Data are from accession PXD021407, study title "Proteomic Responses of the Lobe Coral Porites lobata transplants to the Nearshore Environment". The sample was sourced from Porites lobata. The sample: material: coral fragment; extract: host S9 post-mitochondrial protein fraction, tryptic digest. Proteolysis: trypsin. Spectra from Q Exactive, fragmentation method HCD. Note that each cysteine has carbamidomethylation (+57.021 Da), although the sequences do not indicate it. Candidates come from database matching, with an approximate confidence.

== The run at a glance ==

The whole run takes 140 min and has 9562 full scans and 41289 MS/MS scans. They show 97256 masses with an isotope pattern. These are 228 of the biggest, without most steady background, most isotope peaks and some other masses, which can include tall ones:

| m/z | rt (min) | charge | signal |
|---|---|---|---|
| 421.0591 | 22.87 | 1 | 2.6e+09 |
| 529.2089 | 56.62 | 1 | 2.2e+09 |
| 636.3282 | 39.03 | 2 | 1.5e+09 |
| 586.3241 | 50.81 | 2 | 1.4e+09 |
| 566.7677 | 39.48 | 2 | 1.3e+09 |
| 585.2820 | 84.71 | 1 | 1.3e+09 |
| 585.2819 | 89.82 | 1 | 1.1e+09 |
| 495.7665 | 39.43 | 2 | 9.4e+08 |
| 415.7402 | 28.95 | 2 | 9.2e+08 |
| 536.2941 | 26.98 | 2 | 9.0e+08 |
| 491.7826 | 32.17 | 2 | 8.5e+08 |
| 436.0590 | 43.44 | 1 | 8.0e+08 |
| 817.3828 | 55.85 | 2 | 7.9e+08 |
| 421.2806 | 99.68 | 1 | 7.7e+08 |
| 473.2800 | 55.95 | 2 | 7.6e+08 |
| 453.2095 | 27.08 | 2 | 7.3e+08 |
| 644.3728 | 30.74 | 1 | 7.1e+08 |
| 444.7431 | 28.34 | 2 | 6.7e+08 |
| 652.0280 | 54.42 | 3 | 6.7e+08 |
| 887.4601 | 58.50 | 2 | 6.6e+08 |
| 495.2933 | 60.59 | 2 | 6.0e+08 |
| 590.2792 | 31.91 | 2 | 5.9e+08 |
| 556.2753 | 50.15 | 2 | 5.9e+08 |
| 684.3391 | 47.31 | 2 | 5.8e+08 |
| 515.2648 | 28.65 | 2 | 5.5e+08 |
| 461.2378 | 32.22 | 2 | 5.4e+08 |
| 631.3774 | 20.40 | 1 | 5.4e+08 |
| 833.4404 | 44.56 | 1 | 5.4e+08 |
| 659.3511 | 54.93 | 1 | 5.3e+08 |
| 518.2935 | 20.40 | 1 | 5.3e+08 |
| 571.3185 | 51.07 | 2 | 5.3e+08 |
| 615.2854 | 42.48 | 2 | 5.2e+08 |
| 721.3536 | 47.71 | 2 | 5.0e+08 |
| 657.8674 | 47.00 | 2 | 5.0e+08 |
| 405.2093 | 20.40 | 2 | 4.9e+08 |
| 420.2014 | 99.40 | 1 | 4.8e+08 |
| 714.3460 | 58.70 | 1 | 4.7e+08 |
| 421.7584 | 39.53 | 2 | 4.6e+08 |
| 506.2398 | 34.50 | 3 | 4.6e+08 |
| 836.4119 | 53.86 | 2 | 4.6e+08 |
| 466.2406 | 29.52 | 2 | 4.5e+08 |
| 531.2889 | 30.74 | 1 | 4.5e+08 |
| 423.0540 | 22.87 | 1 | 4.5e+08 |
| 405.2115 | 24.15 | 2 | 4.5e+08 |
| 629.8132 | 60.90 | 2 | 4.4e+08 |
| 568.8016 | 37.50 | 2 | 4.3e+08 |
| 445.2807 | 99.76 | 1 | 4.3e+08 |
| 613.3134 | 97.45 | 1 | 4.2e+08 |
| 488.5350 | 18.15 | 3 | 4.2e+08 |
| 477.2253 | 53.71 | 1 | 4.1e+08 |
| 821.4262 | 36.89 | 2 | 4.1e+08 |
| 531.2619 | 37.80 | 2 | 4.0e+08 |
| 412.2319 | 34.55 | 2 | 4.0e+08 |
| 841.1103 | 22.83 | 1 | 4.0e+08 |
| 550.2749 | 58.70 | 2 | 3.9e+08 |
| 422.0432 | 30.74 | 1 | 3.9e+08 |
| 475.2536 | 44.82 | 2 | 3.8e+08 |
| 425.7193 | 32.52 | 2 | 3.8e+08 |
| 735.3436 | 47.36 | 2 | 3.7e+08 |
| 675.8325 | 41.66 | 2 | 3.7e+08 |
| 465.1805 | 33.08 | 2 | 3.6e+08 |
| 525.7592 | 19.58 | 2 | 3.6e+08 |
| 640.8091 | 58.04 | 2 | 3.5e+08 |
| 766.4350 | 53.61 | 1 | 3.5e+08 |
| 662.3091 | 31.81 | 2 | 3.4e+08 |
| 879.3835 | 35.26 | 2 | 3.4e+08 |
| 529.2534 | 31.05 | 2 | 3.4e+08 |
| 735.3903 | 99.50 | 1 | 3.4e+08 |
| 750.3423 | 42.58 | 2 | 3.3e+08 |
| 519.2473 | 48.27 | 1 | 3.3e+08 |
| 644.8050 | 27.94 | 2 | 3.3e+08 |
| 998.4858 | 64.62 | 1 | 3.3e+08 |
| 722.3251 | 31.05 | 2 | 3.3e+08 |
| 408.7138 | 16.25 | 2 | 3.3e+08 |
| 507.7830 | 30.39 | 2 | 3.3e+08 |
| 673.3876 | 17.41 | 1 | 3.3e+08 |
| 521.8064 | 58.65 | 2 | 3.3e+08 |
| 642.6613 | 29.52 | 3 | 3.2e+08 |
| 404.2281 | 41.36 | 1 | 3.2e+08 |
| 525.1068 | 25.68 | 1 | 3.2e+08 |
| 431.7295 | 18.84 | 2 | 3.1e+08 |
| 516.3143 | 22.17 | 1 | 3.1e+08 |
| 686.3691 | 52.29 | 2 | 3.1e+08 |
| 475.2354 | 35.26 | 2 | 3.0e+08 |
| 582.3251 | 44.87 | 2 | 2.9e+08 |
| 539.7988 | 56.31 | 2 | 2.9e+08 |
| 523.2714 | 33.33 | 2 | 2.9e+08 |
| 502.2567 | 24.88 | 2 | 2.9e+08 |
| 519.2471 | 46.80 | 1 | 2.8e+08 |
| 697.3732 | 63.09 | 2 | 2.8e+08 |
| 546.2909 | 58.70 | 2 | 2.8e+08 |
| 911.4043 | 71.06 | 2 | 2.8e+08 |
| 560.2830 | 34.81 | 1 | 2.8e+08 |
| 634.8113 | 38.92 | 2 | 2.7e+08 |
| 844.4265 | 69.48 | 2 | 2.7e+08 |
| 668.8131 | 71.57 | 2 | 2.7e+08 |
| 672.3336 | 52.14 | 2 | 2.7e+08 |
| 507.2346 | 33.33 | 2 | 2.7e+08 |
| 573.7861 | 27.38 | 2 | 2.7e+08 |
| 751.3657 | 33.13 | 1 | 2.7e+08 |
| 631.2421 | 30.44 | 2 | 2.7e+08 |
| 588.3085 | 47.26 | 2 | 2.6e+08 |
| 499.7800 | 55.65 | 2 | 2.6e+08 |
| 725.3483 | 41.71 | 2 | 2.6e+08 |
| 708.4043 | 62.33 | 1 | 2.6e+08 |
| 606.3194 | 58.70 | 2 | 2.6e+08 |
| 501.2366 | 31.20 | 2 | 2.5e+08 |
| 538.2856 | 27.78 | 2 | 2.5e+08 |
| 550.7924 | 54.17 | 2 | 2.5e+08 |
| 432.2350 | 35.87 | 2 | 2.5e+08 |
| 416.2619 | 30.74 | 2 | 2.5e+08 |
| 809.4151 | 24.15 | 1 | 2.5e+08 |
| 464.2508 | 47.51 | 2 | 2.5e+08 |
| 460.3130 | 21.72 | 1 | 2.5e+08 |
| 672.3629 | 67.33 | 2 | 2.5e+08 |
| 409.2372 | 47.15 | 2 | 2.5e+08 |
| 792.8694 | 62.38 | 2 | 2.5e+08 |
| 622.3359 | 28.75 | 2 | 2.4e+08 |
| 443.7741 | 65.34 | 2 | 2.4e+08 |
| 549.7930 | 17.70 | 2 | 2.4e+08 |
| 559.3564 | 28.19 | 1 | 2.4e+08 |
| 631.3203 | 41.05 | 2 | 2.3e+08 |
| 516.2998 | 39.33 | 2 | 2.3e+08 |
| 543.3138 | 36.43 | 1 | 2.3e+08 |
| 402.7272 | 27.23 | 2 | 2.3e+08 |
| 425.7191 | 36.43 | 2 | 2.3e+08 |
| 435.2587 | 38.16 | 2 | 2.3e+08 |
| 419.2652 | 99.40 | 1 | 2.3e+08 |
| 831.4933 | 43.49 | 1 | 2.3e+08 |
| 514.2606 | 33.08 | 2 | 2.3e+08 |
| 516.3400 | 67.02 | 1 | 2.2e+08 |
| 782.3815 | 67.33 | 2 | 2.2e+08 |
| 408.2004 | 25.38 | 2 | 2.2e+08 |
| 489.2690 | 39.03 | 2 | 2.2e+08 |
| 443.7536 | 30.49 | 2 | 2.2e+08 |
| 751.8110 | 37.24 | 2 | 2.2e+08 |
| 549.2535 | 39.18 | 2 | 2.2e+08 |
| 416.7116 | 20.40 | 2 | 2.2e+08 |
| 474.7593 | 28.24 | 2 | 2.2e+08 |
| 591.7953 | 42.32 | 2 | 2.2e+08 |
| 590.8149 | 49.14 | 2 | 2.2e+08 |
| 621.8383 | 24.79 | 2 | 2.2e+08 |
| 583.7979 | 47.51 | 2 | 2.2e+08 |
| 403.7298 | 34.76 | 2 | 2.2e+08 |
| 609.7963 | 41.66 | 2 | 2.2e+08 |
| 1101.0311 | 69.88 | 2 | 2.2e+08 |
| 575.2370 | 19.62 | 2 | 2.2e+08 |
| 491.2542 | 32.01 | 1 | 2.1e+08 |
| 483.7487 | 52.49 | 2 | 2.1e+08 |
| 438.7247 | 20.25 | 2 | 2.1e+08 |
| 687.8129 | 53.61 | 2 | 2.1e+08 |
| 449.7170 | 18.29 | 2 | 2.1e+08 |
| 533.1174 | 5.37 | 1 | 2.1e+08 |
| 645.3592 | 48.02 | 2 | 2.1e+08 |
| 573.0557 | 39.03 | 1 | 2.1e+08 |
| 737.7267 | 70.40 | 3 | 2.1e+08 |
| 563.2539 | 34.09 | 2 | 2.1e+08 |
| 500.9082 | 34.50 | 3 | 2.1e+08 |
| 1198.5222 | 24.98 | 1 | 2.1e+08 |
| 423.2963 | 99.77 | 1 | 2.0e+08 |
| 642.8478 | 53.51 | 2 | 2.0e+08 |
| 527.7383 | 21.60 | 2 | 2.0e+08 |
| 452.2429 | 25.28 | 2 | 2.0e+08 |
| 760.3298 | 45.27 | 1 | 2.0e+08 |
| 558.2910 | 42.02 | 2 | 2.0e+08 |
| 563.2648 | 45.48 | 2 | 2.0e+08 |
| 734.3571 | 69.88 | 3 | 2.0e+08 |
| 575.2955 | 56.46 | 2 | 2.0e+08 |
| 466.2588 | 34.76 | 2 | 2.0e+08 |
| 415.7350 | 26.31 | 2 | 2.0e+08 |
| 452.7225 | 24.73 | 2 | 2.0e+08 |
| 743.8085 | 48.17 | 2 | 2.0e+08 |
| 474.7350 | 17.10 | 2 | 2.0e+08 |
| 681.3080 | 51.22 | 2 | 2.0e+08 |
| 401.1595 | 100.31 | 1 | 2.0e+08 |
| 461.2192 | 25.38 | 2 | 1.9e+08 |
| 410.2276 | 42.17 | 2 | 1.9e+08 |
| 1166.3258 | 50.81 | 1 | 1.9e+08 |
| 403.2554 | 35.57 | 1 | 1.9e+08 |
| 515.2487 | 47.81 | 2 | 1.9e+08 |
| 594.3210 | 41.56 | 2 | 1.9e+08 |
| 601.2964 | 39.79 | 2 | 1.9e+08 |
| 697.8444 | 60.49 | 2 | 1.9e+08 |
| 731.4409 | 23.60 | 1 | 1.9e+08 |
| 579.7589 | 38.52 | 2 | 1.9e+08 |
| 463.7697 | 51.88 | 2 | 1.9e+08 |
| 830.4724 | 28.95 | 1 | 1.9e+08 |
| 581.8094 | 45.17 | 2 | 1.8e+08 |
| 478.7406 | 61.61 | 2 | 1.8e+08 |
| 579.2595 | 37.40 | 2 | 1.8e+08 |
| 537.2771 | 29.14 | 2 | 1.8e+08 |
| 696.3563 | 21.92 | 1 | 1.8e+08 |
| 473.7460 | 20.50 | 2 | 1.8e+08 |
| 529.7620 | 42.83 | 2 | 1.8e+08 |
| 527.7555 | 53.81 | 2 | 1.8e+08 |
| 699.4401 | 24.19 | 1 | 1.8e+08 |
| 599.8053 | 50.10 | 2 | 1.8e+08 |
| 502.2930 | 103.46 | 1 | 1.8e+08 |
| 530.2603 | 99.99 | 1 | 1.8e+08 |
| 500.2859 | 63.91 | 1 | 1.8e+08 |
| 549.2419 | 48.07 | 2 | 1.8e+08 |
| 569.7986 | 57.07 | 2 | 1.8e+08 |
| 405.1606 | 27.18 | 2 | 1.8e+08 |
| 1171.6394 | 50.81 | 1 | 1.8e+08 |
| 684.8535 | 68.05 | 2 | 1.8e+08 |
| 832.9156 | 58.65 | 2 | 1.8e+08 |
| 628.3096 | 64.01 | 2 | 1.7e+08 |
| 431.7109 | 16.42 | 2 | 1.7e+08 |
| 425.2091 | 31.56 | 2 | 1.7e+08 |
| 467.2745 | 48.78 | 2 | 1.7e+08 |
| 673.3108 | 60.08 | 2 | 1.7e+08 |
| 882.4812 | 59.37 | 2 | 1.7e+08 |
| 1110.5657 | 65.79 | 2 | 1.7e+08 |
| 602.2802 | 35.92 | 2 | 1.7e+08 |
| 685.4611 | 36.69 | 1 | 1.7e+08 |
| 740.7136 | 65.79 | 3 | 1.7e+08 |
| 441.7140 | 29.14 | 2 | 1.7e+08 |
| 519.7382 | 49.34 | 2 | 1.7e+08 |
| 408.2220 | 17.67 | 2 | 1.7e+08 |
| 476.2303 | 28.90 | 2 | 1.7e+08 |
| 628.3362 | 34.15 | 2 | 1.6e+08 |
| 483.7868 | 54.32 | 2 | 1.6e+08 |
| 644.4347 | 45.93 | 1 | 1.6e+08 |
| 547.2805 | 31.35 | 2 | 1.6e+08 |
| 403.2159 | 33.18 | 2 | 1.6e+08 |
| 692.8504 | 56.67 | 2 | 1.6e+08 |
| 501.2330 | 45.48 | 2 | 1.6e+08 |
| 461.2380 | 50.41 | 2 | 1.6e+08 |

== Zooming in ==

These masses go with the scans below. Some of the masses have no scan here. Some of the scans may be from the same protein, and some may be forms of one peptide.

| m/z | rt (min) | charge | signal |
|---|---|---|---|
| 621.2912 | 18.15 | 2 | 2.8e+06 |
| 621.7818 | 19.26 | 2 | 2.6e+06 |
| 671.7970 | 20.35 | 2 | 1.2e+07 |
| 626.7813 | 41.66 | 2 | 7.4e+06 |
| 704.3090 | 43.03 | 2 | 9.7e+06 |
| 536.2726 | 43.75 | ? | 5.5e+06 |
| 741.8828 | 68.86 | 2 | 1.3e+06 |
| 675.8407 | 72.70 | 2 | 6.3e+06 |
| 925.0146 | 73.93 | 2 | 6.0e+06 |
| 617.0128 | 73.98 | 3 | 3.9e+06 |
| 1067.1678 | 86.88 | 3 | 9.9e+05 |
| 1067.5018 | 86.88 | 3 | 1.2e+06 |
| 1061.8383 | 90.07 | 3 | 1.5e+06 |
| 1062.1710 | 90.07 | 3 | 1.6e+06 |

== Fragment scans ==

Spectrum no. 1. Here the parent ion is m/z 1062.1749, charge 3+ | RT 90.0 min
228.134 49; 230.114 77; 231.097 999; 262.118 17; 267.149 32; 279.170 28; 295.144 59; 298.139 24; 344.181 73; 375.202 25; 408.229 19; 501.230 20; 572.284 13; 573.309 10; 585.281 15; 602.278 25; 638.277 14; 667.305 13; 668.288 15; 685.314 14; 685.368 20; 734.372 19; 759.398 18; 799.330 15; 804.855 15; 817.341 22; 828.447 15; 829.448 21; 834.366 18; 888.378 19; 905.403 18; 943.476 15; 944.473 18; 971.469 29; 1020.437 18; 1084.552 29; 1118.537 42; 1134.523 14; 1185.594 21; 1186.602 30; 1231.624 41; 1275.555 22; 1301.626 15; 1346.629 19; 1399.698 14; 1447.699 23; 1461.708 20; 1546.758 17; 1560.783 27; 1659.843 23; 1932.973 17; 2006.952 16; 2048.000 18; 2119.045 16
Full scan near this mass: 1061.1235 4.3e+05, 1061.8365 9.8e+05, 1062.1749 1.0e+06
Sequence: NIGDTTTMADSSVVDTLFENRPNVNFLPD with an M+2 precursor
Confidence: 90%
Next best: none found
Source protein: Acetyl-coenzyme A synthetase (PLOB_00004137, A0ABN8QA23)
Ions assigned:
- b2, 228.13
- y2, 231.10
- internal-NF, 262.12
- b3-H2O, 267.15
- y3, 344.18
- internal-NFL, 375.20
- b5, 501.23
- internal-PNVNF, 572.28
- b6, 602.28
- b7-H2O, 685.31
- internal-PNVNFL, 685.37
- b8-NH3, 817.34
- b8, 834.37
- b9-NH3, 888.38
- b9, 905.40
- b10, 1020.44
- b21 2+, 1134.52
- y10, 1185.59
- y10 isotope, 1186.60
- b13-H2O, 1275.56
- b25 2+, 1346.63
- y12, 1461.71

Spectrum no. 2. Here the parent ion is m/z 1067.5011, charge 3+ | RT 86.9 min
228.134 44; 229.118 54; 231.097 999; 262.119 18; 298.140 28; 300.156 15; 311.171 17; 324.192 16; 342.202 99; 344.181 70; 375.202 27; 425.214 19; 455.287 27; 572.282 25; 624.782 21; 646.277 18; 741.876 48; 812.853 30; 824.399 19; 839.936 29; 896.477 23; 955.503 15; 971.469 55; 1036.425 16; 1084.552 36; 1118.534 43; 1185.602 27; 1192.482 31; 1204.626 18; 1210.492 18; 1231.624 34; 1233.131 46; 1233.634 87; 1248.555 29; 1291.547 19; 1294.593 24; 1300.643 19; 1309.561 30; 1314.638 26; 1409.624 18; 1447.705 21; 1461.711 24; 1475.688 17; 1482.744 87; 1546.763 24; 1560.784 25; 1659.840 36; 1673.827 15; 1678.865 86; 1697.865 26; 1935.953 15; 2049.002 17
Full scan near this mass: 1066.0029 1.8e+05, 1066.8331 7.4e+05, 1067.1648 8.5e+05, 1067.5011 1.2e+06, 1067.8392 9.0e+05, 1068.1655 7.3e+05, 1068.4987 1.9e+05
Sequence: NIGDTTTM[+15.9949]ADSSVVDTLFENRPNVNFLPD with an M+2 precursor
Confidence: 90%
Next best: none found
Source protein: Acetyl-coenzyme A synthetase (PLOB_00004137, A0ABN8QA23)
Ions assigned:
- b2, 228.13
- y2, 231.10
- internal-NF, 262.12
- internal-PNV, 311.17
- y3, 344.18
- internal-NFL, 375.20
- internal-PNVN, 425.21
- internal-PNVNF, 572.28
- b10, 1036.43
- y10, 1185.60
- b12-H2O, 1192.48
- b12, 1210.49
- b13-H2O, 1291.55
- b13, 1309.56
- y11, 1314.64
- y12, 1461.71
- b27-H2O 2+, 1475.69

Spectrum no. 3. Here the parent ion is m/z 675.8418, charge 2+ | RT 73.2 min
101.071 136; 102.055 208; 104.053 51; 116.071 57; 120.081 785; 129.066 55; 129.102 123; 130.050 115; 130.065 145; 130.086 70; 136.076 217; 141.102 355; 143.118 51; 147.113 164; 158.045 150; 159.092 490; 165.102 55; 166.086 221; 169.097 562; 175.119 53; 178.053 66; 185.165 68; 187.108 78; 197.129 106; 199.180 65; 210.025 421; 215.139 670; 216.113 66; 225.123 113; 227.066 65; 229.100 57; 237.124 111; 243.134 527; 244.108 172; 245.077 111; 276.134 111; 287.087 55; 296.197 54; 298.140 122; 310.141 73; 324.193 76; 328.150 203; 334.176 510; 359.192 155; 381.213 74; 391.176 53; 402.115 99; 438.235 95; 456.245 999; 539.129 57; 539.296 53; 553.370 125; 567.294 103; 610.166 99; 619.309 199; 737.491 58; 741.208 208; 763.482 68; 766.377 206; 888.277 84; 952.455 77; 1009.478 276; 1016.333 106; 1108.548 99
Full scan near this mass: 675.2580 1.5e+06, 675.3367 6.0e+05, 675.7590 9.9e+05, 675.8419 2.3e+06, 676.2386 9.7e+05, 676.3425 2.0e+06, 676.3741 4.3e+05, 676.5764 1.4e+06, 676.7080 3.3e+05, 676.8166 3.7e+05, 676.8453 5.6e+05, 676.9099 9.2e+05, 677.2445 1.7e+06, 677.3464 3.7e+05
Sequence: ELVGWFYPPDK
Confidence: 99%
Next best: none found
Source protein: Acetyl-coenzyme A synthetase (PLOB_00004137, A0ABN8QA23)
Ions assigned:
- a1, 102.06
- imm F, 120.08
- y1-H2O, 129.10
- y1-NH3, 130.09
- imm Y, 136.08
- y1, 147.11
- imm W, 159.09
- a2, 215.14
- internal-GW-CO, 216.11
- b2-H2O, 225.12
- b2, 243.13
- internal-GW, 244.11
- internal-PPD, 310.14
- b3-H2O, 324.19
- y3, 359.19
- b4-H2O, 381.21
- internal-GWF, 391.18
- y4-H2O, 438.24
- y4, 456.25
- b5-H2O, 567.29
- y5, 619.31
- y6, 766.38
- y7, 952.46
- y8, 1009.48
- y9, 1108.55

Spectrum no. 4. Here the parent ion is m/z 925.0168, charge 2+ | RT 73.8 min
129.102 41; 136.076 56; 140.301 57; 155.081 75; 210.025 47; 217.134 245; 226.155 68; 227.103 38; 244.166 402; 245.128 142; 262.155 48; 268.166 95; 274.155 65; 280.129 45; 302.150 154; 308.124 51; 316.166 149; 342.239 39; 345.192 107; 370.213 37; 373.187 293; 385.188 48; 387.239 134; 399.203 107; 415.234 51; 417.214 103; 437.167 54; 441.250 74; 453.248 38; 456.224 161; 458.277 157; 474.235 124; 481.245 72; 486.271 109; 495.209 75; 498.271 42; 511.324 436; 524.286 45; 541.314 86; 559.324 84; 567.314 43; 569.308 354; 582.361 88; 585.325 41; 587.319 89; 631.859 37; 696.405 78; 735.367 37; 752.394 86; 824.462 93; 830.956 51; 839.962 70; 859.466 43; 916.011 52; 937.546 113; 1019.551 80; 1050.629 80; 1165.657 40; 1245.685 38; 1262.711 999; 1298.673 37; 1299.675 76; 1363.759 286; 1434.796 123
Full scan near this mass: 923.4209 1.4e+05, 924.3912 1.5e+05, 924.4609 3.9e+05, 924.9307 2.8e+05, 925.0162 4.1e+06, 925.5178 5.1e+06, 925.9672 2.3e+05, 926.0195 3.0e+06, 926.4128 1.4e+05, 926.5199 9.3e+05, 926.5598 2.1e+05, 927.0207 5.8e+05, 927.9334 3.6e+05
Sequence: IGPFATPDIIQNAPGLPK
Confidence: 99%
Next best: none found
Source protein: Acetyl-coenzyme A synthetase (PLOB_00004137, A0ABN8QA23)
Ions assigned:
- y1-H2O, 129.10
- internal-GP, 155.08
- internal-PF-CO, 217.13
- y2-H2O, 226.16
- y2, 244.17
- internal-PF, 245.13
- b3, 268.17
- internal-GPF, 302.15
- internal-PFA, 316.17
- internal-GPFA, 373.19
- a4, 387.24
- b4, 415.23
- internal-PFAT, 417.21
- a5, 458.28
- b5, 486.27
- y5, 511.32
- a6, 559.32
- internal-PDIIQ, 567.31
- b6-H2O, 569.31
- y6, 582.36
- b6, 587.32
- y12 2+, 631.86
- y7, 696.41
- y8, 824.46
- y16-H2O 2+, 830.96
- y16 2+, 839.96
- y17-H2O 2+, 859.47
- p-H2O 2+, 916.01
- y9, 937.55
- y10, 1050.63
- y11, 1165.66
- y12-NH3, 1245.69
- y12, 1262.71
- y13, 1363.76
- y14, 1434.80

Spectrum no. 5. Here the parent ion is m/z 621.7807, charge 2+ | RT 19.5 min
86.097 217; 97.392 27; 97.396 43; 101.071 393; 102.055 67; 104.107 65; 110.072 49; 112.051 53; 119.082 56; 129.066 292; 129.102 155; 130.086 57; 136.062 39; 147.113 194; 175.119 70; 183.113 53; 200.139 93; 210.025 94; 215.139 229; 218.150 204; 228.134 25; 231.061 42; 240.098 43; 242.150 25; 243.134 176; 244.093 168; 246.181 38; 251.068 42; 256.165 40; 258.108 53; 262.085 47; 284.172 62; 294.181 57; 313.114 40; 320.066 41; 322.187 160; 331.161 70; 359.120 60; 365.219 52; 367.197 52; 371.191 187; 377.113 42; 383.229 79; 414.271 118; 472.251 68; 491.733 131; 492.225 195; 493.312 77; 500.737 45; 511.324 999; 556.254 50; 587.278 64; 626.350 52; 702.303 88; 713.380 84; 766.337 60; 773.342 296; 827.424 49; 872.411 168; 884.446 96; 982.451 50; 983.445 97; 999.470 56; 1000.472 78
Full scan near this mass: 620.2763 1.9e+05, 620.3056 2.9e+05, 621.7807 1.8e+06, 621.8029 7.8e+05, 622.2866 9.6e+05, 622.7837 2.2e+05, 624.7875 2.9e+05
Sequence: GADN[+0.9840]GNSDPPVAK
Confidence: 90%
Next best: none found
Source protein: Acetyl-coenzyme A synthetase (PLOB_00004137, A0ABN8QA23)
Ions assigned:
- a2, 101.07
- b2, 129.07
- y1-H2O, 129.10
- y1-NH3, 130.09
- y1, 147.11
- y2-H2O, 200.14
- y2, 218.15
- internal-DN[+0.9840], 231.06
- b3, 244.09
- internal-PPV, 294.18
- b4, 359.12
- internal-PPVA, 365.22
- y4, 414.27
- y5, 511.32
- y6, 626.35
- y7, 713.38
- y8, 827.42
- y9, 884.45
- y10-NH3, 982.45
- y10, 999.47

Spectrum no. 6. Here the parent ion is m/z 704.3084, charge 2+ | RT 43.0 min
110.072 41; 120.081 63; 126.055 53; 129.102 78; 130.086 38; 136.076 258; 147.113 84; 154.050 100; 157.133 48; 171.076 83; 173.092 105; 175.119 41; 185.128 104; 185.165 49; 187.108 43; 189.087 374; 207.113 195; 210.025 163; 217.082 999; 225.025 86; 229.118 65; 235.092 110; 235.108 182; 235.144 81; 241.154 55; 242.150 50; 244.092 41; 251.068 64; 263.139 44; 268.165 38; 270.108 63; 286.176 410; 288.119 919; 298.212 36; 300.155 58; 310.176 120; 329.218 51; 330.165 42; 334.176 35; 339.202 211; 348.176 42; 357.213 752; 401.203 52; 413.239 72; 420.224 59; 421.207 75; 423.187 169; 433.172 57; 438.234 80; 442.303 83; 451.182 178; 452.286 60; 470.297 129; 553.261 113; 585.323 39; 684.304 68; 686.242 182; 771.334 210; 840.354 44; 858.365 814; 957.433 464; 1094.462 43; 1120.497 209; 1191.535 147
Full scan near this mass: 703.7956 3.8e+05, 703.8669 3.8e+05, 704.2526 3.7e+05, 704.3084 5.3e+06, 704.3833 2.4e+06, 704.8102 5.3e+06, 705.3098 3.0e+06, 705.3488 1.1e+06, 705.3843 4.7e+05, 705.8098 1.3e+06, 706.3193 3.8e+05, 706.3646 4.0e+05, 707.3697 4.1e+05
Sequence: SEAYVSSMDQYK
Confidence: 99%
Next best: none found
Source protein: Acetyl-coenzyme A synthetase (PLOB_00004137, A0ABN8QA23)
Ions assigned:
- y1-H2O, 129.10
- y1-NH3, 130.09
- imm Y, 136.08
- y1, 147.11
- internal-VS, 187.11
- a2, 189.09
- internal-AY-CO, 207.11
- b2, 217.08
- internal-AY, 235.11
- internal-YV-CO, 235.14
- internal-DQ, 244.09
- internal-YV, 263.14
- b3-H2O, 270.11
- b3, 288.12
- y2, 310.18
- internal-AYV, 334.18
- y3-H2O, 420.22
- y3-NH3, 421.21
- a4, 423.19
- b4-H2O, 433.17
- y3, 438.23
- b4, 451.18
- y4, 553.26
- y5, 684.30
- y6, 771.33
- y7-H2O, 840.35
- y7, 858.37
- y8, 957.43
- y9, 1120.50
- y10, 1191.54

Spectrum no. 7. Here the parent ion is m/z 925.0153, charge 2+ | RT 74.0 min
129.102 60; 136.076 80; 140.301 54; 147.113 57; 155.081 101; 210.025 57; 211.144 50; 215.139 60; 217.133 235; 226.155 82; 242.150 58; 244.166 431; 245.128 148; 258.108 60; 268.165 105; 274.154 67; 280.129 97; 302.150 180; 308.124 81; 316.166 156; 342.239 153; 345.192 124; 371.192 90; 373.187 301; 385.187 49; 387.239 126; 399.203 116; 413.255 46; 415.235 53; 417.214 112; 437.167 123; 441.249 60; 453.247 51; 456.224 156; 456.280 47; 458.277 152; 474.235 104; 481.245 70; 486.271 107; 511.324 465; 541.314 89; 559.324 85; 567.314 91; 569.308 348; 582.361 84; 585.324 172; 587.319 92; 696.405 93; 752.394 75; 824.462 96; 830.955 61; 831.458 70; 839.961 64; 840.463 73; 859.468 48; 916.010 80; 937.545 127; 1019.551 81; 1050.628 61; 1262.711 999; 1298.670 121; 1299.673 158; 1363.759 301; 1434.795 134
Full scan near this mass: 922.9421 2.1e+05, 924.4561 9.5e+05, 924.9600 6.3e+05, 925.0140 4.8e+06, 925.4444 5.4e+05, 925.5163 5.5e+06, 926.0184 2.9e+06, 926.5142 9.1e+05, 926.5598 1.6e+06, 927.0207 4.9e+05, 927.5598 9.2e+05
The same precursor as scan 4 and at about the same time. Recurring here: scan 4's y7, y8, y9, y10, y12, y13, y14 and y16 2+.
Sequence: IGPFATPDIIQNAPGLPK
Confidence: 99%
Next best: none found
Source protein: Acetyl-coenzyme A synthetase (PLOB_00004137, A0ABN8QA23)
Ions assigned:
- y1-H2O, 129.10
- y1, 147.11
- internal-GP, 155.08
- internal-LP, 211.14
- internal-PF-CO, 217.13
- y2-H2O, 226.16
- internal-IQ, 242.15
- y2, 244.17
- internal-PF, 245.13
- b3, 268.17
- internal-GPF, 302.15
- internal-PFA, 316.17
- internal-GPFA, 373.19
- a4, 387.24
- b4, 415.24
- internal-PFAT, 417.21
- a5, 458.28
- b5, 486.27
- y5, 511.32
- a6, 559.32
- internal-PDIIQ, 567.31
- b6-H2O, 569.31
- y6, 582.36
- b6, 587.32
- y7, 696.41
- y8, 824.46
- y16-H2O 2+, 830.96
- y16-H2O 2+ isotope, 831.46
- y16 2+, 839.96
- y16 2+ isotope, 840.46
- y17-H2O 2+, 859.47
- p-H2O 2+, 916.01
- y9, 937.55
- y10, 1050.63
- y12, 1262.71
- y13, 1363.76
- y14, 1434.80

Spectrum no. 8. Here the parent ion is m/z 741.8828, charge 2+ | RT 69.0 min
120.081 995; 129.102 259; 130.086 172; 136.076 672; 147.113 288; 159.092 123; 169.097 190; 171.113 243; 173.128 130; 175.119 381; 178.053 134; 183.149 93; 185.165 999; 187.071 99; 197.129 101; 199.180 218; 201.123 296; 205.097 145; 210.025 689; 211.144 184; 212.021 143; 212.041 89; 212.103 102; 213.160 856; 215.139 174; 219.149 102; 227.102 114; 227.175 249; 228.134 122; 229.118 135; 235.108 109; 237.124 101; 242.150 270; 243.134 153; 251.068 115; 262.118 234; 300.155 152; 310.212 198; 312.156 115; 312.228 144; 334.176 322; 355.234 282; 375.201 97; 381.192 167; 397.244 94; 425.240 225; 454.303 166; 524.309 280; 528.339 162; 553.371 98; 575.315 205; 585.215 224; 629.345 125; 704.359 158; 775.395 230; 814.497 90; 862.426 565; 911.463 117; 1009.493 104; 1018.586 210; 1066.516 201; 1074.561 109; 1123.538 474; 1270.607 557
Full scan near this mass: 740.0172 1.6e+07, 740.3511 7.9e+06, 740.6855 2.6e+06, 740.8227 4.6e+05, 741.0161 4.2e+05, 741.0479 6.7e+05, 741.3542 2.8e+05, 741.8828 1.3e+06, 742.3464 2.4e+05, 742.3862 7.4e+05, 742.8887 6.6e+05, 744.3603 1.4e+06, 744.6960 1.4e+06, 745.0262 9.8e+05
Sequence: IVFGGFSAESLAER
Confidence: 99%
Next best: none found
Source protein: Acetyl-coenzyme A synthetase (PLOB_00004137, A0ABN8QA23)
Ions assigned:
- imm F, 120.08
- y1, 175.12
- a2, 185.17
- b2, 213.16
- internal-FGG, 262.12
- y3, 375.20
- y5, 575.32
- y6, 704.36
- y7, 775.40
- y8, 862.43
- y9, 1009.49
- y10, 1066.52
- y11, 1123.54
- y12, 1270.61

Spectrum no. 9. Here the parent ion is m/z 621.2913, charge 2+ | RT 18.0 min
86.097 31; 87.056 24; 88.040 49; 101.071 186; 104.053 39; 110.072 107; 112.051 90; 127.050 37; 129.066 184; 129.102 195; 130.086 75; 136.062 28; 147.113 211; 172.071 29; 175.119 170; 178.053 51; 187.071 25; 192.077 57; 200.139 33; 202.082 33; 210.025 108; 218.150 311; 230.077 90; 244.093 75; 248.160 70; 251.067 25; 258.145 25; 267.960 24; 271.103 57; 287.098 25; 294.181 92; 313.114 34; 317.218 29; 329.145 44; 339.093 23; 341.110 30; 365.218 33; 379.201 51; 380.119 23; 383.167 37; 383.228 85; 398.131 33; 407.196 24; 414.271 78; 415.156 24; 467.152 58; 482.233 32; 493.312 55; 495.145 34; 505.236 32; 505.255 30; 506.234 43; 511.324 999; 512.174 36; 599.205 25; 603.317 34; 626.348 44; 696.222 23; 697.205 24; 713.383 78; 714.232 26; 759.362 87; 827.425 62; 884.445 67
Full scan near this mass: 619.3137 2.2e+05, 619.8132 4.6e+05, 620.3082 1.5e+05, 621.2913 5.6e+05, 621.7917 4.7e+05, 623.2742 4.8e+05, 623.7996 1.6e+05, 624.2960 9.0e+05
Compared with scan 5, this peptide measures about 0.98 Da lighter. The peaks in common include that scan's y1, y2, y4, y5, y6, y7, y8 and y9.
Sequence: GADNGNSDPPVAK
Confidence: 99%
Next best: none found
Source protein: Acetyl-coenzyme A synthetase (PLOB_00004137, A0ABN8QA23)
Ions assigned:
- imm N, 87.06
- imm D, 88.04
- a2, 101.07
- b2, 129.07
- y1-H2O, 129.10
- y1-NH3, 130.09
- y1, 147.11
- internal-NG, 172.07
- internal-AD, 187.07
- y2-H2O, 200.14
- internal-NS, 202.08
- y2, 218.15
- internal-DN, 230.08
- b3, 244.09
- internal-DNG, 287.10
- internal-PPV, 294.18
- y3, 317.22
- b4-NH3, 341.11
- internal-PPVA, 365.22
- b5-NH3, 398.13
- y4, 414.27
- b5, 415.16
- y5, 511.32
- b6-NH3, 512.17
- b7-NH3, 599.21
- y6, 626.35
- y7, 713.38
- b8-NH3, 714.23
- y8, 827.43
- y9, 884.45

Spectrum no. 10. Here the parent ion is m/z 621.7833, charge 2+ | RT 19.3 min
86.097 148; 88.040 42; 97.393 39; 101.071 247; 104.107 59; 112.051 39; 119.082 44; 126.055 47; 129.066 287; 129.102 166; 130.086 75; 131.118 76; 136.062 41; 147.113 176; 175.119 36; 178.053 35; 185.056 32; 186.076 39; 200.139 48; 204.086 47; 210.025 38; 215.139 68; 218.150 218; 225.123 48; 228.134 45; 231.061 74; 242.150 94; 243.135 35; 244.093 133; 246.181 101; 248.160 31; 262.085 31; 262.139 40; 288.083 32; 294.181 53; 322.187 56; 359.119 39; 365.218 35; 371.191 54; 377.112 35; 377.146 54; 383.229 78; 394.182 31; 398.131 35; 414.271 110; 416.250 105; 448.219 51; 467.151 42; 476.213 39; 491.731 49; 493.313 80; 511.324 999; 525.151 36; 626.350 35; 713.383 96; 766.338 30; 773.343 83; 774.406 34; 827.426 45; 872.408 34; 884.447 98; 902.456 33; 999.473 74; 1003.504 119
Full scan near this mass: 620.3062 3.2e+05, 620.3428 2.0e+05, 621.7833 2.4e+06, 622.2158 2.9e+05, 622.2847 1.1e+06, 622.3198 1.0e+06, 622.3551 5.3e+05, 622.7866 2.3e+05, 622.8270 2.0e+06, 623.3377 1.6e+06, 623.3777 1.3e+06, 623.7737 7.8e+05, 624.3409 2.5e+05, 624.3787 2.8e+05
The same precursor as scan 5 and at about the same time. Recurring here: scan 5's y2, y4, y5, y6, y7, y8, y9 and y10.
Sequence: GADN[+0.9840]GNSDPPVAK
Confidence: 99%
Next best: none found
Source protein: Acetyl-coenzyme A synthetase (PLOB_00004137, A0ABN8QA23)
Ions assigned:
- imm D, 88.04
- a2, 101.07
- b2, 129.07
- y1-H2O, 129.10
- y1-NH3, 130.09
- y1, 147.11
- y2-H2O, 200.14
- y2, 218.15
- internal-DN[+0.9840], 231.06
- b3, 244.09
- internal-DN[+0.9840]G, 288.08
- internal-PPV, 294.18
- b4, 359.12
- internal-PPVA, 365.22
- b5-H2O, 398.13
- y4, 414.27
- y10-NH3 2+, 491.73
- y5, 511.32
- y6, 626.35
- y7, 713.38
- y8, 827.43
- y9, 884.45
- y10, 999.47

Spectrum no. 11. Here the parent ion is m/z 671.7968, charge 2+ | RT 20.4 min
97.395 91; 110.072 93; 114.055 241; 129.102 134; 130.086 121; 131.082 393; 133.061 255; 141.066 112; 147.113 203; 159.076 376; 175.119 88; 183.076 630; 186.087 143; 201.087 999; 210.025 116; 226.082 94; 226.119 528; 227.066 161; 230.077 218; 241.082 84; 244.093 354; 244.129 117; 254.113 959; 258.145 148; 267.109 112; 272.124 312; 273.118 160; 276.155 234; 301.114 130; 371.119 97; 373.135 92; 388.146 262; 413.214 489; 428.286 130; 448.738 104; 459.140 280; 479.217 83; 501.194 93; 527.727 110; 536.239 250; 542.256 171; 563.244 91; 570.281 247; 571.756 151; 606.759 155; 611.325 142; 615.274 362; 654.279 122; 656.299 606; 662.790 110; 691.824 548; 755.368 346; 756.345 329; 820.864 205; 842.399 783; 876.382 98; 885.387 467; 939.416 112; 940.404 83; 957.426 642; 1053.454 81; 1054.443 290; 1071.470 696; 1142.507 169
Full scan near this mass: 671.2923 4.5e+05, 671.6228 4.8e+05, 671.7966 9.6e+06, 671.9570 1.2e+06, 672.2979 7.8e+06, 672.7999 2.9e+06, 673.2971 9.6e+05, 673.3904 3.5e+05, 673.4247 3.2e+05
Sequence: [+42.0106]-ASANDSVNEHEK
Confidence: 99%
Next best: none found
Source protein: Acetyl-coenzyme A synthetase (PLOB_00004137, A0ABN8QA23)
Ions assigned:
- imm H, 110.07
- b1, 114.06
- y1-H2O, 129.10
- y1-NH3, 130.09
- internal-SA-CO, 131.08
- internal-SA-H2O, 141.07
- y1, 147.11
- internal-SA, 159.08
- b2-H2O, 183.08
- internal-AN, 186.09
- b2, 201.09
- internal-NE-H2O, 226.08
- internal-ND, 230.08
- internal-NE, 244.09
- a3, 244.13
- b3-H2O, 254.11
- y2-H2O, 258.15
- internal-EH, 267.11
- b3, 272.12
- internal-SAN, 273.12
- y2, 276.16
- internal-AND, 301.11
- internal-SAND, 388.15
- y3, 413.21
- y8 2+, 479.22
- b5, 501.19
- y9-NH3 2+, 527.73
- y9 2+, 536.24
- y4, 542.26
- y10-NH3 2+, 563.24
- y10 2+, 571.76
- y11-NH3 2+, 606.76
- y11 2+, 615.27
- y5, 656.30
- p-H2O 2+, 662.79
- y6, 755.37
- y7, 842.40
- y8-H2O, 939.42
- y8-NH3, 940.40
- y8, 957.43
- y9-H2O, 1053.45
- y9-NH3, 1054.44
- y9, 1071.47
- y10, 1142.51

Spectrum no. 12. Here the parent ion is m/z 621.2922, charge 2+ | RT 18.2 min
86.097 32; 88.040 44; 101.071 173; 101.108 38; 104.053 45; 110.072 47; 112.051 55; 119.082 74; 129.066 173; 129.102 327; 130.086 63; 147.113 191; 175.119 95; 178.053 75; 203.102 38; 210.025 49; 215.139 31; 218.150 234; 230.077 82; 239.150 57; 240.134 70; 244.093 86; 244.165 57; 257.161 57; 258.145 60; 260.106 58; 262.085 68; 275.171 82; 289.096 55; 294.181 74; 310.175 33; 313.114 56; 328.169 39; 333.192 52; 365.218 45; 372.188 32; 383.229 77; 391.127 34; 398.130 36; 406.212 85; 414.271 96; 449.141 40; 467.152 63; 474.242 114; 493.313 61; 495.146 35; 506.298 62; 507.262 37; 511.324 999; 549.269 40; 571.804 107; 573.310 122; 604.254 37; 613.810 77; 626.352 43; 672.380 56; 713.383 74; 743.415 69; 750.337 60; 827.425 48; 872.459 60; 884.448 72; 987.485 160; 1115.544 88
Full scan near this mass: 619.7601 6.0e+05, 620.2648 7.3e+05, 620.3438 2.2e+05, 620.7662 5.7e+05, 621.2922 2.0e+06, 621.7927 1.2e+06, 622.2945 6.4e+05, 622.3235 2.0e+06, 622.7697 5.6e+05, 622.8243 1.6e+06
Same precursor as scan 9 and at about the same time. Shared peaks include that scan's y1, y2, y4, y5, y6, y7, y8 and y9.
Sequence: GADNGNSDPPVAK
Confidence: 99%
Next best: none found
Source protein: Acetyl-coenzyme A synthetase (PLOB_00004137, A0ABN8QA23)
Ions assigned:
- imm D, 88.04
- a2, 101.07
- imm K, 101.11
- b2, 129.07
- y1-H2O, 129.10
- y1-NH3, 130.09
- y1, 147.11
- y2, 218.15
- internal-DN, 230.08
- b3, 244.09
- internal-PPV, 294.18
- internal-PPVA, 365.22
- b5-NH3, 398.13
- y4, 414.27
- y5, 511.32
- y6, 626.35
- y7, 713.38
- y8, 827.43
- y9, 884.45

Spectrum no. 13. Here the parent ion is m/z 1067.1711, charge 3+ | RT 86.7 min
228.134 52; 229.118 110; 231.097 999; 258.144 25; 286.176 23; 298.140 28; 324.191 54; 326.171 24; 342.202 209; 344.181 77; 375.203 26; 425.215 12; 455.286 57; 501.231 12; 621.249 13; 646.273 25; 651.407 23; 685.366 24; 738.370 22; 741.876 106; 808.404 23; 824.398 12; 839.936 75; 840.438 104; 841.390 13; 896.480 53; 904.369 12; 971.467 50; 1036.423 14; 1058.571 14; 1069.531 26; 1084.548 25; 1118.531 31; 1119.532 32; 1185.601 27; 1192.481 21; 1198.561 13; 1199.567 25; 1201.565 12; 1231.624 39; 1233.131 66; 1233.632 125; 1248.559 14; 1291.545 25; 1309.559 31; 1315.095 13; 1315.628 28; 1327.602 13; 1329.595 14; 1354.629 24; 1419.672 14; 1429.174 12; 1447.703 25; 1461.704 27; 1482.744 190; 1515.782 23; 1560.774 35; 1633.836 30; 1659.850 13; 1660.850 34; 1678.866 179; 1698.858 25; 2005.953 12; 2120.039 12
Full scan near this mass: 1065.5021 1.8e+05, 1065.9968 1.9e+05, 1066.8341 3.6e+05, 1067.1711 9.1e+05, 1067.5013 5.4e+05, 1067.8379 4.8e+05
Sequence: NIGDTTTM[+15.9949]ADSSVVDTLFENRPNVNFLPD with an M+1 precursor
Confidence: 90%
Next best: none found
Source protein: Acetyl-coenzyme A synthetase (PLOB_00004137, A0ABN8QA23)
Ions assigned:
- b2, 228.13
- y2, 231.10
- internal-SVV, 286.18
- y3-H2O, 326.17
- y3, 344.18
- internal-NFL, 375.20
- internal-PNVN, 425.22
- b5, 501.23
- internal-PNVNFL, 685.37
- b9-NH3, 904.37
- b10, 1036.42
- y10, 1185.60
- b12-H2O, 1192.48
- b13-H2O, 1291.55
- b13, 1309.56
- b25 2+, 1354.63
- y12, 1461.70

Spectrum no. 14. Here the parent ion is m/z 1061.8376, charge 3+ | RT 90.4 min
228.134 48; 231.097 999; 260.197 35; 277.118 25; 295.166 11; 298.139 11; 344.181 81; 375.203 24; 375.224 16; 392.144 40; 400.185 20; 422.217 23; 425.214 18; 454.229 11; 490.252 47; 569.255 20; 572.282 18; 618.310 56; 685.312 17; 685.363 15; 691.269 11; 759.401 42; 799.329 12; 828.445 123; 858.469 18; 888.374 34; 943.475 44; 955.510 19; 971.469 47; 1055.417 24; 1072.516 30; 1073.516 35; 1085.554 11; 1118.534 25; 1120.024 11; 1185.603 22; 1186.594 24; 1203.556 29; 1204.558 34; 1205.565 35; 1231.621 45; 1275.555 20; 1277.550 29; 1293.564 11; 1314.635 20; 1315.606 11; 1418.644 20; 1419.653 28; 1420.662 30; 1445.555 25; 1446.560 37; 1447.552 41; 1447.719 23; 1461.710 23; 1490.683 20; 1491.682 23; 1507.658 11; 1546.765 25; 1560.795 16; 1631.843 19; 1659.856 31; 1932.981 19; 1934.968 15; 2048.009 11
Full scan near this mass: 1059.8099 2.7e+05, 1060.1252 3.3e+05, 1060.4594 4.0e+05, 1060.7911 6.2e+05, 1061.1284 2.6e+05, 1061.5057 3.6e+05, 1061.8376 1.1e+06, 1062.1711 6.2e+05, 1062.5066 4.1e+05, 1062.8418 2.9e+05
Sequence: NIGDTTTMADSSVVDTLFENRPNVNFLPD with an M+1 precursor
Confidence: 90%
Next best: none found
Source protein: Acetyl-coenzyme A synthetase (PLOB_00004137, A0ABN8QA23)
Ions assigned:
- b2, 228.13
- y2, 231.10
- internal-FE, 277.12
- y3, 344.18
- internal-NFL, 375.20
- b4, 400.19
- internal-PNVN, 425.21
- internal-PNVNF, 572.28
- b7-H2O, 685.31
- internal-PNVNFL, 685.36
- b9-NH3, 888.37
- y19-NH3 2+, 1073.52
- y10, 1185.60
- b13-H2O, 1275.56
- b13, 1293.56
- y11, 1314.64
- y12, 1461.71
- b15, 1507.66

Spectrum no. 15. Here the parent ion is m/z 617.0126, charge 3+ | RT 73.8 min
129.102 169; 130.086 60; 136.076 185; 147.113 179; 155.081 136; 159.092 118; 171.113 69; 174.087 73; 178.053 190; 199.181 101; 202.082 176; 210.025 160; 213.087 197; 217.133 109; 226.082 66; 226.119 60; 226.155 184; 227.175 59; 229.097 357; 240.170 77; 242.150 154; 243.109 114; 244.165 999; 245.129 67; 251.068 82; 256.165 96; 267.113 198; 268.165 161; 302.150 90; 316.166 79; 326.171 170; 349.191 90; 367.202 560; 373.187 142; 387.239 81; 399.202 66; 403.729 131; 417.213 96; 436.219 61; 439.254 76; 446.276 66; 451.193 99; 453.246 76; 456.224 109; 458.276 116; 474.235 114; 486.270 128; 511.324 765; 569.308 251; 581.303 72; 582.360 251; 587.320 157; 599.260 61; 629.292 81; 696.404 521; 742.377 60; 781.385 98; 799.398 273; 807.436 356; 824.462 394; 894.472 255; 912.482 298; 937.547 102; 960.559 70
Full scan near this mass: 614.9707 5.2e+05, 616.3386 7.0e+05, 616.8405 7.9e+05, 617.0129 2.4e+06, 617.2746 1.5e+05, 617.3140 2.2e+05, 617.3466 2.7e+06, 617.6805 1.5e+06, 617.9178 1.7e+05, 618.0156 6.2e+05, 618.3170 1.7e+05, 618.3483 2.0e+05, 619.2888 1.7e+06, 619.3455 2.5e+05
The same neutral mass as scan 7, at another charge and at about the same time. Recurring here: scan 7's b6, y1, y2, y5, y6, y7, y8 and y9.
Sequence: IGPFATPDIIQNAPGLPK
Confidence: 99%
Next best: none found
Source protein: Acetyl-coenzyme A synthetase (PLOB_00004137, A0ABN8QA23)
Ions assigned:
- y1-H2O, 129.10
- y1-NH3, 130.09
- y1, 147.11
- internal-GP, 155.08
- b2, 171.11
- internal-II-CO, 199.18
- internal-PD, 213.09
- internal-PF-CO, 217.13
- internal-APG, 226.12
- y2-H2O, 226.16
- internal-II, 227.18
- a3, 240.17
- internal-IQ, 242.15
- internal-QN, 243.11
- y2, 244.17
- internal-PF, 245.13
- y5 2+, 256.17
- b3, 268.17
- internal-GPF, 302.15
- internal-PFA, 316.17
- internal-PDI, 326.17
- internal-GPFA, 373.19
- internal-PFAT, 417.21
- internal-PDII, 439.25
- a5, 458.28
- b5, 486.27
- y5, 511.32
- b6-H2O, 569.31
- y6, 582.36
- b6, 587.32
- internal-PFATPD, 629.29
- y7, 696.40
- b8-H2O, 781.39
- b8, 799.40
- y8-NH3, 807.44
- y8, 824.46
- b9-H2O, 894.47
- b9, 912.48
- y9, 937.55

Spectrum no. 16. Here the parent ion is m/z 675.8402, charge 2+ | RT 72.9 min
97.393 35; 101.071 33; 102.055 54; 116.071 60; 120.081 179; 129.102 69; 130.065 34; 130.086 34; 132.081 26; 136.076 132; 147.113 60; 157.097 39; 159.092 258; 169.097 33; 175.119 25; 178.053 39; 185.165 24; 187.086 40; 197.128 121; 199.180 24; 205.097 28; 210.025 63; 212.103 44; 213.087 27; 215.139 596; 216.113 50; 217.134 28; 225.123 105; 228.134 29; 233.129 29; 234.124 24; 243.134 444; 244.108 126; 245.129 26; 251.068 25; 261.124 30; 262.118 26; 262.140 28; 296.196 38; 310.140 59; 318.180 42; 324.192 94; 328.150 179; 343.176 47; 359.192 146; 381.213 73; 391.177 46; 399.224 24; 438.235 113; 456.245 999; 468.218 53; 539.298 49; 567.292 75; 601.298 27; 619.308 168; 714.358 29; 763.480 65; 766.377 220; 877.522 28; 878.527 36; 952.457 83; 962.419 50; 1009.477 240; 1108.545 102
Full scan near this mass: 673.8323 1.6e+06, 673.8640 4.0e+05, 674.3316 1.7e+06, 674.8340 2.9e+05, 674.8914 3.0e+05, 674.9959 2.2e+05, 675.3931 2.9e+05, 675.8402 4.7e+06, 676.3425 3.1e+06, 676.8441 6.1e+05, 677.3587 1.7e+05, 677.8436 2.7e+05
Same precursor as scan 3 and at about the same time. The peaks in common include that scan's y1, y3, y4, y5, y6, y7, y8 and y9.
Sequence: ELVGWFYPPDK
Confidence: 99%
Next best: none found
Source protein: Acetyl-coenzyme A synthetase (PLOB_00004137, A0ABN8QA23)
Ions assigned:
- a1, 102.06
- imm F, 120.08
- y1-H2O, 129.10
- y1-NH3, 130.09
- imm Y, 136.08
- y1, 147.11
- internal-VG, 157.10
- imm W, 159.09
- internal-PD, 213.09
- a2, 215.14
- internal-GW-CO, 216.11
- b2-H2O, 225.12
- internal-YP-CO, 233.13
- b2, 243.13
- internal-GW, 244.11
- internal-YP, 261.12
- y2, 262.14
- internal-PPD, 310.14
- b3-H2O, 324.19
- internal-VGW, 343.18
- y3, 359.19
- b4-H2O, 381.21
- internal-GWF, 391.18
- b4, 399.22
- y4-H2O, 438.24
- y4, 456.25
- y7-NH3 2+, 468.22
- b5-H2O, 567.29
- y5-H2O, 601.30
- y5, 619.31
- b6-H2O, 714.36
- y6, 766.38
- y7, 952.46
- y8, 1009.48
- y9, 1108.55

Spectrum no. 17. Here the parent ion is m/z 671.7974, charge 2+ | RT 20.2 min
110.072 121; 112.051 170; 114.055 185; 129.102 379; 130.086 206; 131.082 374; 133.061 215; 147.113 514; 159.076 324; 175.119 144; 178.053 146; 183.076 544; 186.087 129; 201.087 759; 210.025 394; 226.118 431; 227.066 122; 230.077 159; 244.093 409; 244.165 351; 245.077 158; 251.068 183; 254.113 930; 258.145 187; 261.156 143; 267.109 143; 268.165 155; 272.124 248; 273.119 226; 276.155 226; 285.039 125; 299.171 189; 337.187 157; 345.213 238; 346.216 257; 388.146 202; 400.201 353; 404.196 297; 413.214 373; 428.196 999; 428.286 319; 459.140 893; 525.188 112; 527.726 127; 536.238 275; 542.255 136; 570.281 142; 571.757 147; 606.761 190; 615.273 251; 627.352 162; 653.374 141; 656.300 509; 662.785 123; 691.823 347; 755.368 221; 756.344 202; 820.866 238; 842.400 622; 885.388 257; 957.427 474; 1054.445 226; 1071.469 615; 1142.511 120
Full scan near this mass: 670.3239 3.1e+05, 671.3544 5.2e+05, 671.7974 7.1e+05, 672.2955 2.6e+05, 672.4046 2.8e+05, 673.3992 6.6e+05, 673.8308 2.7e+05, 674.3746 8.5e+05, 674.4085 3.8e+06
The same precursor as scan 11 and at about the same time. Recurring here: that scan's y6, y7, y8, y9, y9 2+, y10, y10 2+ and y11 2+.
Sequence: [+42.0106]-ASANDSVNEHEK
Confidence: 99%
Next best: none found
Source protein: Acetyl-coenzyme A synthetase (PLOB_00004137, A0ABN8QA23)
Ions assigned:
- imm H, 110.07
- b1, 114.06
- y1-H2O, 129.10
- y1-NH3, 130.09
- internal-SA-CO, 131.08
- y1, 147.11
- internal-SA, 159.08
- b2-H2O, 183.08
- internal-AN, 186.09
- b2, 201.09
- internal-ND, 230.08
- internal-NE, 244.09
- b3-H2O, 254.11
- y2-H2O, 258.15
- internal-EH, 267.11
- b3, 272.12
- internal-SAN, 273.12
- y2, 276.16
- internal-SAND, 388.15
- y3, 413.21
- y9-NH3 2+, 527.73
- y9 2+, 536.24
- y4, 542.26
- y10 2+, 571.76
- y11-NH3 2+, 606.76
- y11 2+, 615.27
- y5, 656.30
- p-H2O 2+, 662.79
- y6, 755.37
- y7, 842.40
- y8, 957.43
- y9-NH3, 1054.45
- y9, 1071.47
- y10, 1142.51

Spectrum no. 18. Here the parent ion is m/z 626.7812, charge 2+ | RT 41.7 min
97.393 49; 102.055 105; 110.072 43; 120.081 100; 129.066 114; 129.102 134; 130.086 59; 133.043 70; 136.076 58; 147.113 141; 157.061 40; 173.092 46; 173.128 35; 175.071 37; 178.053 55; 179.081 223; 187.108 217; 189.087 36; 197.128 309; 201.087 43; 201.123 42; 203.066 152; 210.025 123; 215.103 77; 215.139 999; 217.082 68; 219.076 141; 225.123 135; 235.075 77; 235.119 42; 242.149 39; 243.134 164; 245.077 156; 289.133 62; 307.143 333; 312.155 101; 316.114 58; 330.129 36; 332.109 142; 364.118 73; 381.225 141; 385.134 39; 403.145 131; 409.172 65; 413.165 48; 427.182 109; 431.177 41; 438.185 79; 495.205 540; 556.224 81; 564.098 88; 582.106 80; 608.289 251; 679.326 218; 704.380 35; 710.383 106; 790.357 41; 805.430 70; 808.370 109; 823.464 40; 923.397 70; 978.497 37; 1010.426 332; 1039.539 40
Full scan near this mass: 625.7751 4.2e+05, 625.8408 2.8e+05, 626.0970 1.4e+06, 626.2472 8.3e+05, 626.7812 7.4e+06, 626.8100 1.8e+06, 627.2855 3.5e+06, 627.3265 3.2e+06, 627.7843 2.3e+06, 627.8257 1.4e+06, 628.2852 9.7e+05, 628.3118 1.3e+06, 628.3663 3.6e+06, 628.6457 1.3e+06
Sequence: EISDEAIGMCK
Confidence: 99%
Next best: none found
Source protein: Acetyl-coenzyme A synthetase (PLOB_00004137, A0ABN8QA23)
Ions assigned:
- a1, 102.06
- y1-H2O, 129.10
- y1-NH3, 130.09
- imm C(cam), 133.04
- y1, 147.11
- internal-EA-CO, 173.09
- internal-IS-CO, 173.13
- internal-SD-CO, 175.07
- internal-EA, 201.09
- internal-IS, 201.12
- internal-SD, 203.07
- a2, 215.14
- internal-DE-CO, 217.08
- b2-H2O, 225.12
- internal-AIG, 242.15
- b2, 243.13
- internal-DE, 245.08
- y2-H2O, 289.13
- y2, 307.14
- b3-H2O, 312.16
- internal-DEA, 316.11
- internal-SDE, 332.11
- internal-SDEA, 403.15
- b4-H2O, 427.18
- y3, 438.19
- y4, 495.21
- b5-H2O, 556.22
- y5, 608.29
- y6, 679.33
- y7-H2O, 790.36
- y7, 808.37
- y8, 923.40
- y9, 1010.43
Probable second peptide in the scan: DVDTITLDPHK [z=2] - b2 215.10, b3 330.13, y3 381.23, b4 431.18, y6 710.38, y7 823.46, y9 1039.54

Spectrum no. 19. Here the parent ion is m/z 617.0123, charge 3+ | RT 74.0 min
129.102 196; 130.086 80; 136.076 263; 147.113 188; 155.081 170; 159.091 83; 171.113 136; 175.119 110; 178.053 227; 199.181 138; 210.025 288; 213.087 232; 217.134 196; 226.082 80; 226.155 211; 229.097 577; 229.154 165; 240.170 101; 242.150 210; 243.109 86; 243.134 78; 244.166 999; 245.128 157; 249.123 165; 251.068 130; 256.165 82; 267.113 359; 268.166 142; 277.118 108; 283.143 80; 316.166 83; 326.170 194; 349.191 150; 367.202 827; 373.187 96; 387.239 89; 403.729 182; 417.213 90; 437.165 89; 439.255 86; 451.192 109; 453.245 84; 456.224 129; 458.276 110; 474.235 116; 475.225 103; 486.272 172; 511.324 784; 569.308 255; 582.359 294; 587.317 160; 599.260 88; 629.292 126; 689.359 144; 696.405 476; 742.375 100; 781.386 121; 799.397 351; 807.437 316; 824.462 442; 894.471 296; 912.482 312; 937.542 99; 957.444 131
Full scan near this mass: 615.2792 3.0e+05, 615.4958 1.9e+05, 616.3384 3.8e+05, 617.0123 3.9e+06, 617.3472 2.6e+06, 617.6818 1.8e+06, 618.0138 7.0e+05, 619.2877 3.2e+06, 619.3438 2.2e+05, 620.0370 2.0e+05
The same precursor as scan 15 and at about the same time. Recurring here: scan 15's y1, y2, y5, y5 2+, y6, y7, y8 and y9.
Sequence: IGPFATPDIIQNAPGLPK
Confidence: 99%
Next best: none found
Source protein: Acetyl-coenzyme A synthetase (PLOB_00004137, A0ABN8QA23)
Ions assigned:
- y1-H2O, 129.10
- y1-NH3, 130.09
- y1, 147.11
- internal-GP, 155.08
- b2, 171.11
- internal-PD, 213.09
- internal-PF-CO, 217.13
- y2-H2O, 226.16
- a3, 240.17
- internal-IQ, 242.15
- internal-QN, 243.11
- y2, 244.17
- internal-PF, 245.13
- y5 2+, 256.17
- b3, 268.17
- internal-PFA, 316.17
- internal-PDI, 326.17
- internal-GPFA, 373.19
- internal-PFAT, 417.21
- internal-PDII, 439.26
- a5, 458.28
- b5, 486.27
- y5, 511.32
- b6-H2O, 569.31
- y6, 582.36
- b6, 587.32
- internal-PFATPD, 629.29
- y7, 696.41
- b8-H2O, 781.39
- b8, 799.40
- y8-NH3, 807.44
- y8, 824.46
- b9-H2O, 894.47
- b9, 912.48
- y9, 937.54

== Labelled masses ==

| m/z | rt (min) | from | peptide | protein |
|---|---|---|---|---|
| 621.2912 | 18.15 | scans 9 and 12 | GADNGNSDPPVAK | Acetyl-coenzyme A synthetase (A0ABN8QA23) |
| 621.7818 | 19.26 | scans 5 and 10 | GADN[+0.9840]GNSDPPVAK | Acetyl-coenzyme A synthetase (A0ABN8QA23) |
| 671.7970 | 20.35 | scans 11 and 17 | [+42.0106]-ASANDSVNEHEK | Acetyl-coenzyme A synthetase (A0ABN8QA23) |
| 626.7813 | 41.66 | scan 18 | EISDEAIGMCK | Acetyl-coenzyme A synthetase (A0ABN8QA23) |
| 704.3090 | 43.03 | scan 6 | SEAYVSSMDQYK | Acetyl-coenzyme A synthetase (A0ABN8QA23) |
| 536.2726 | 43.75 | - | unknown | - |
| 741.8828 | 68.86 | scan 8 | IVFGGFSAESLAER | Acetyl-coenzyme A synthetase (A0ABN8QA23) |
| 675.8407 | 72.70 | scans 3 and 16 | ELVGWFYPPDK | Acetyl-coenzyme A synthetase (A0ABN8QA23) |
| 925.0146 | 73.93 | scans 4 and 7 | IGPFATPDIIQNAPGLPK | Acetyl-coenzyme A synthetase (A0ABN8QA23) |
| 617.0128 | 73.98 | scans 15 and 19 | IGPFATPDIIQNAPGLPK | Acetyl-coenzyme A synthetase (A0ABN8QA23) |
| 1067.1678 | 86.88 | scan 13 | NIGDTTTM[+15.9949]ADSSVVDTLFENRPNVNFLPD with an M+1 precursor | Acetyl-coenzyme A synthetase (A0ABN8QA23) |
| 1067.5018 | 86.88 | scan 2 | NIGDTTTM[+15.9949]ADSSVVDTLFENRPNVNFLPD with an M+2 precursor | Acetyl-coenzyme A synthetase (A0ABN8QA23) |
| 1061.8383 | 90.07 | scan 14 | NIGDTTTMADSSVVDTLFENRPNVNFLPD with an M+1 precursor | Acetyl-coenzyme A synthetase (A0ABN8QA23) |
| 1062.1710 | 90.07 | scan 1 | NIGDTTTMADSSVVDTLFENRPNVNFLPD with an M+2 precursor | Acetyl-coenzyme A synthetase (A0ABN8QA23) |

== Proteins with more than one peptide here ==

- Scans 1, 2, 3, 4, 5, 6, 7, 8, 9, 10, 11, 12, 13, 14, 15, 16, 17, 18 and 19: 8 peptides of Acetyl-coenzyme A synthetase (PLOB_00004137, A0ABN8QA23). These scans cover residues 2-24, 27-38, 179-192, 218-228, 246-258, 628-645 and 665-693 of its 693 residues.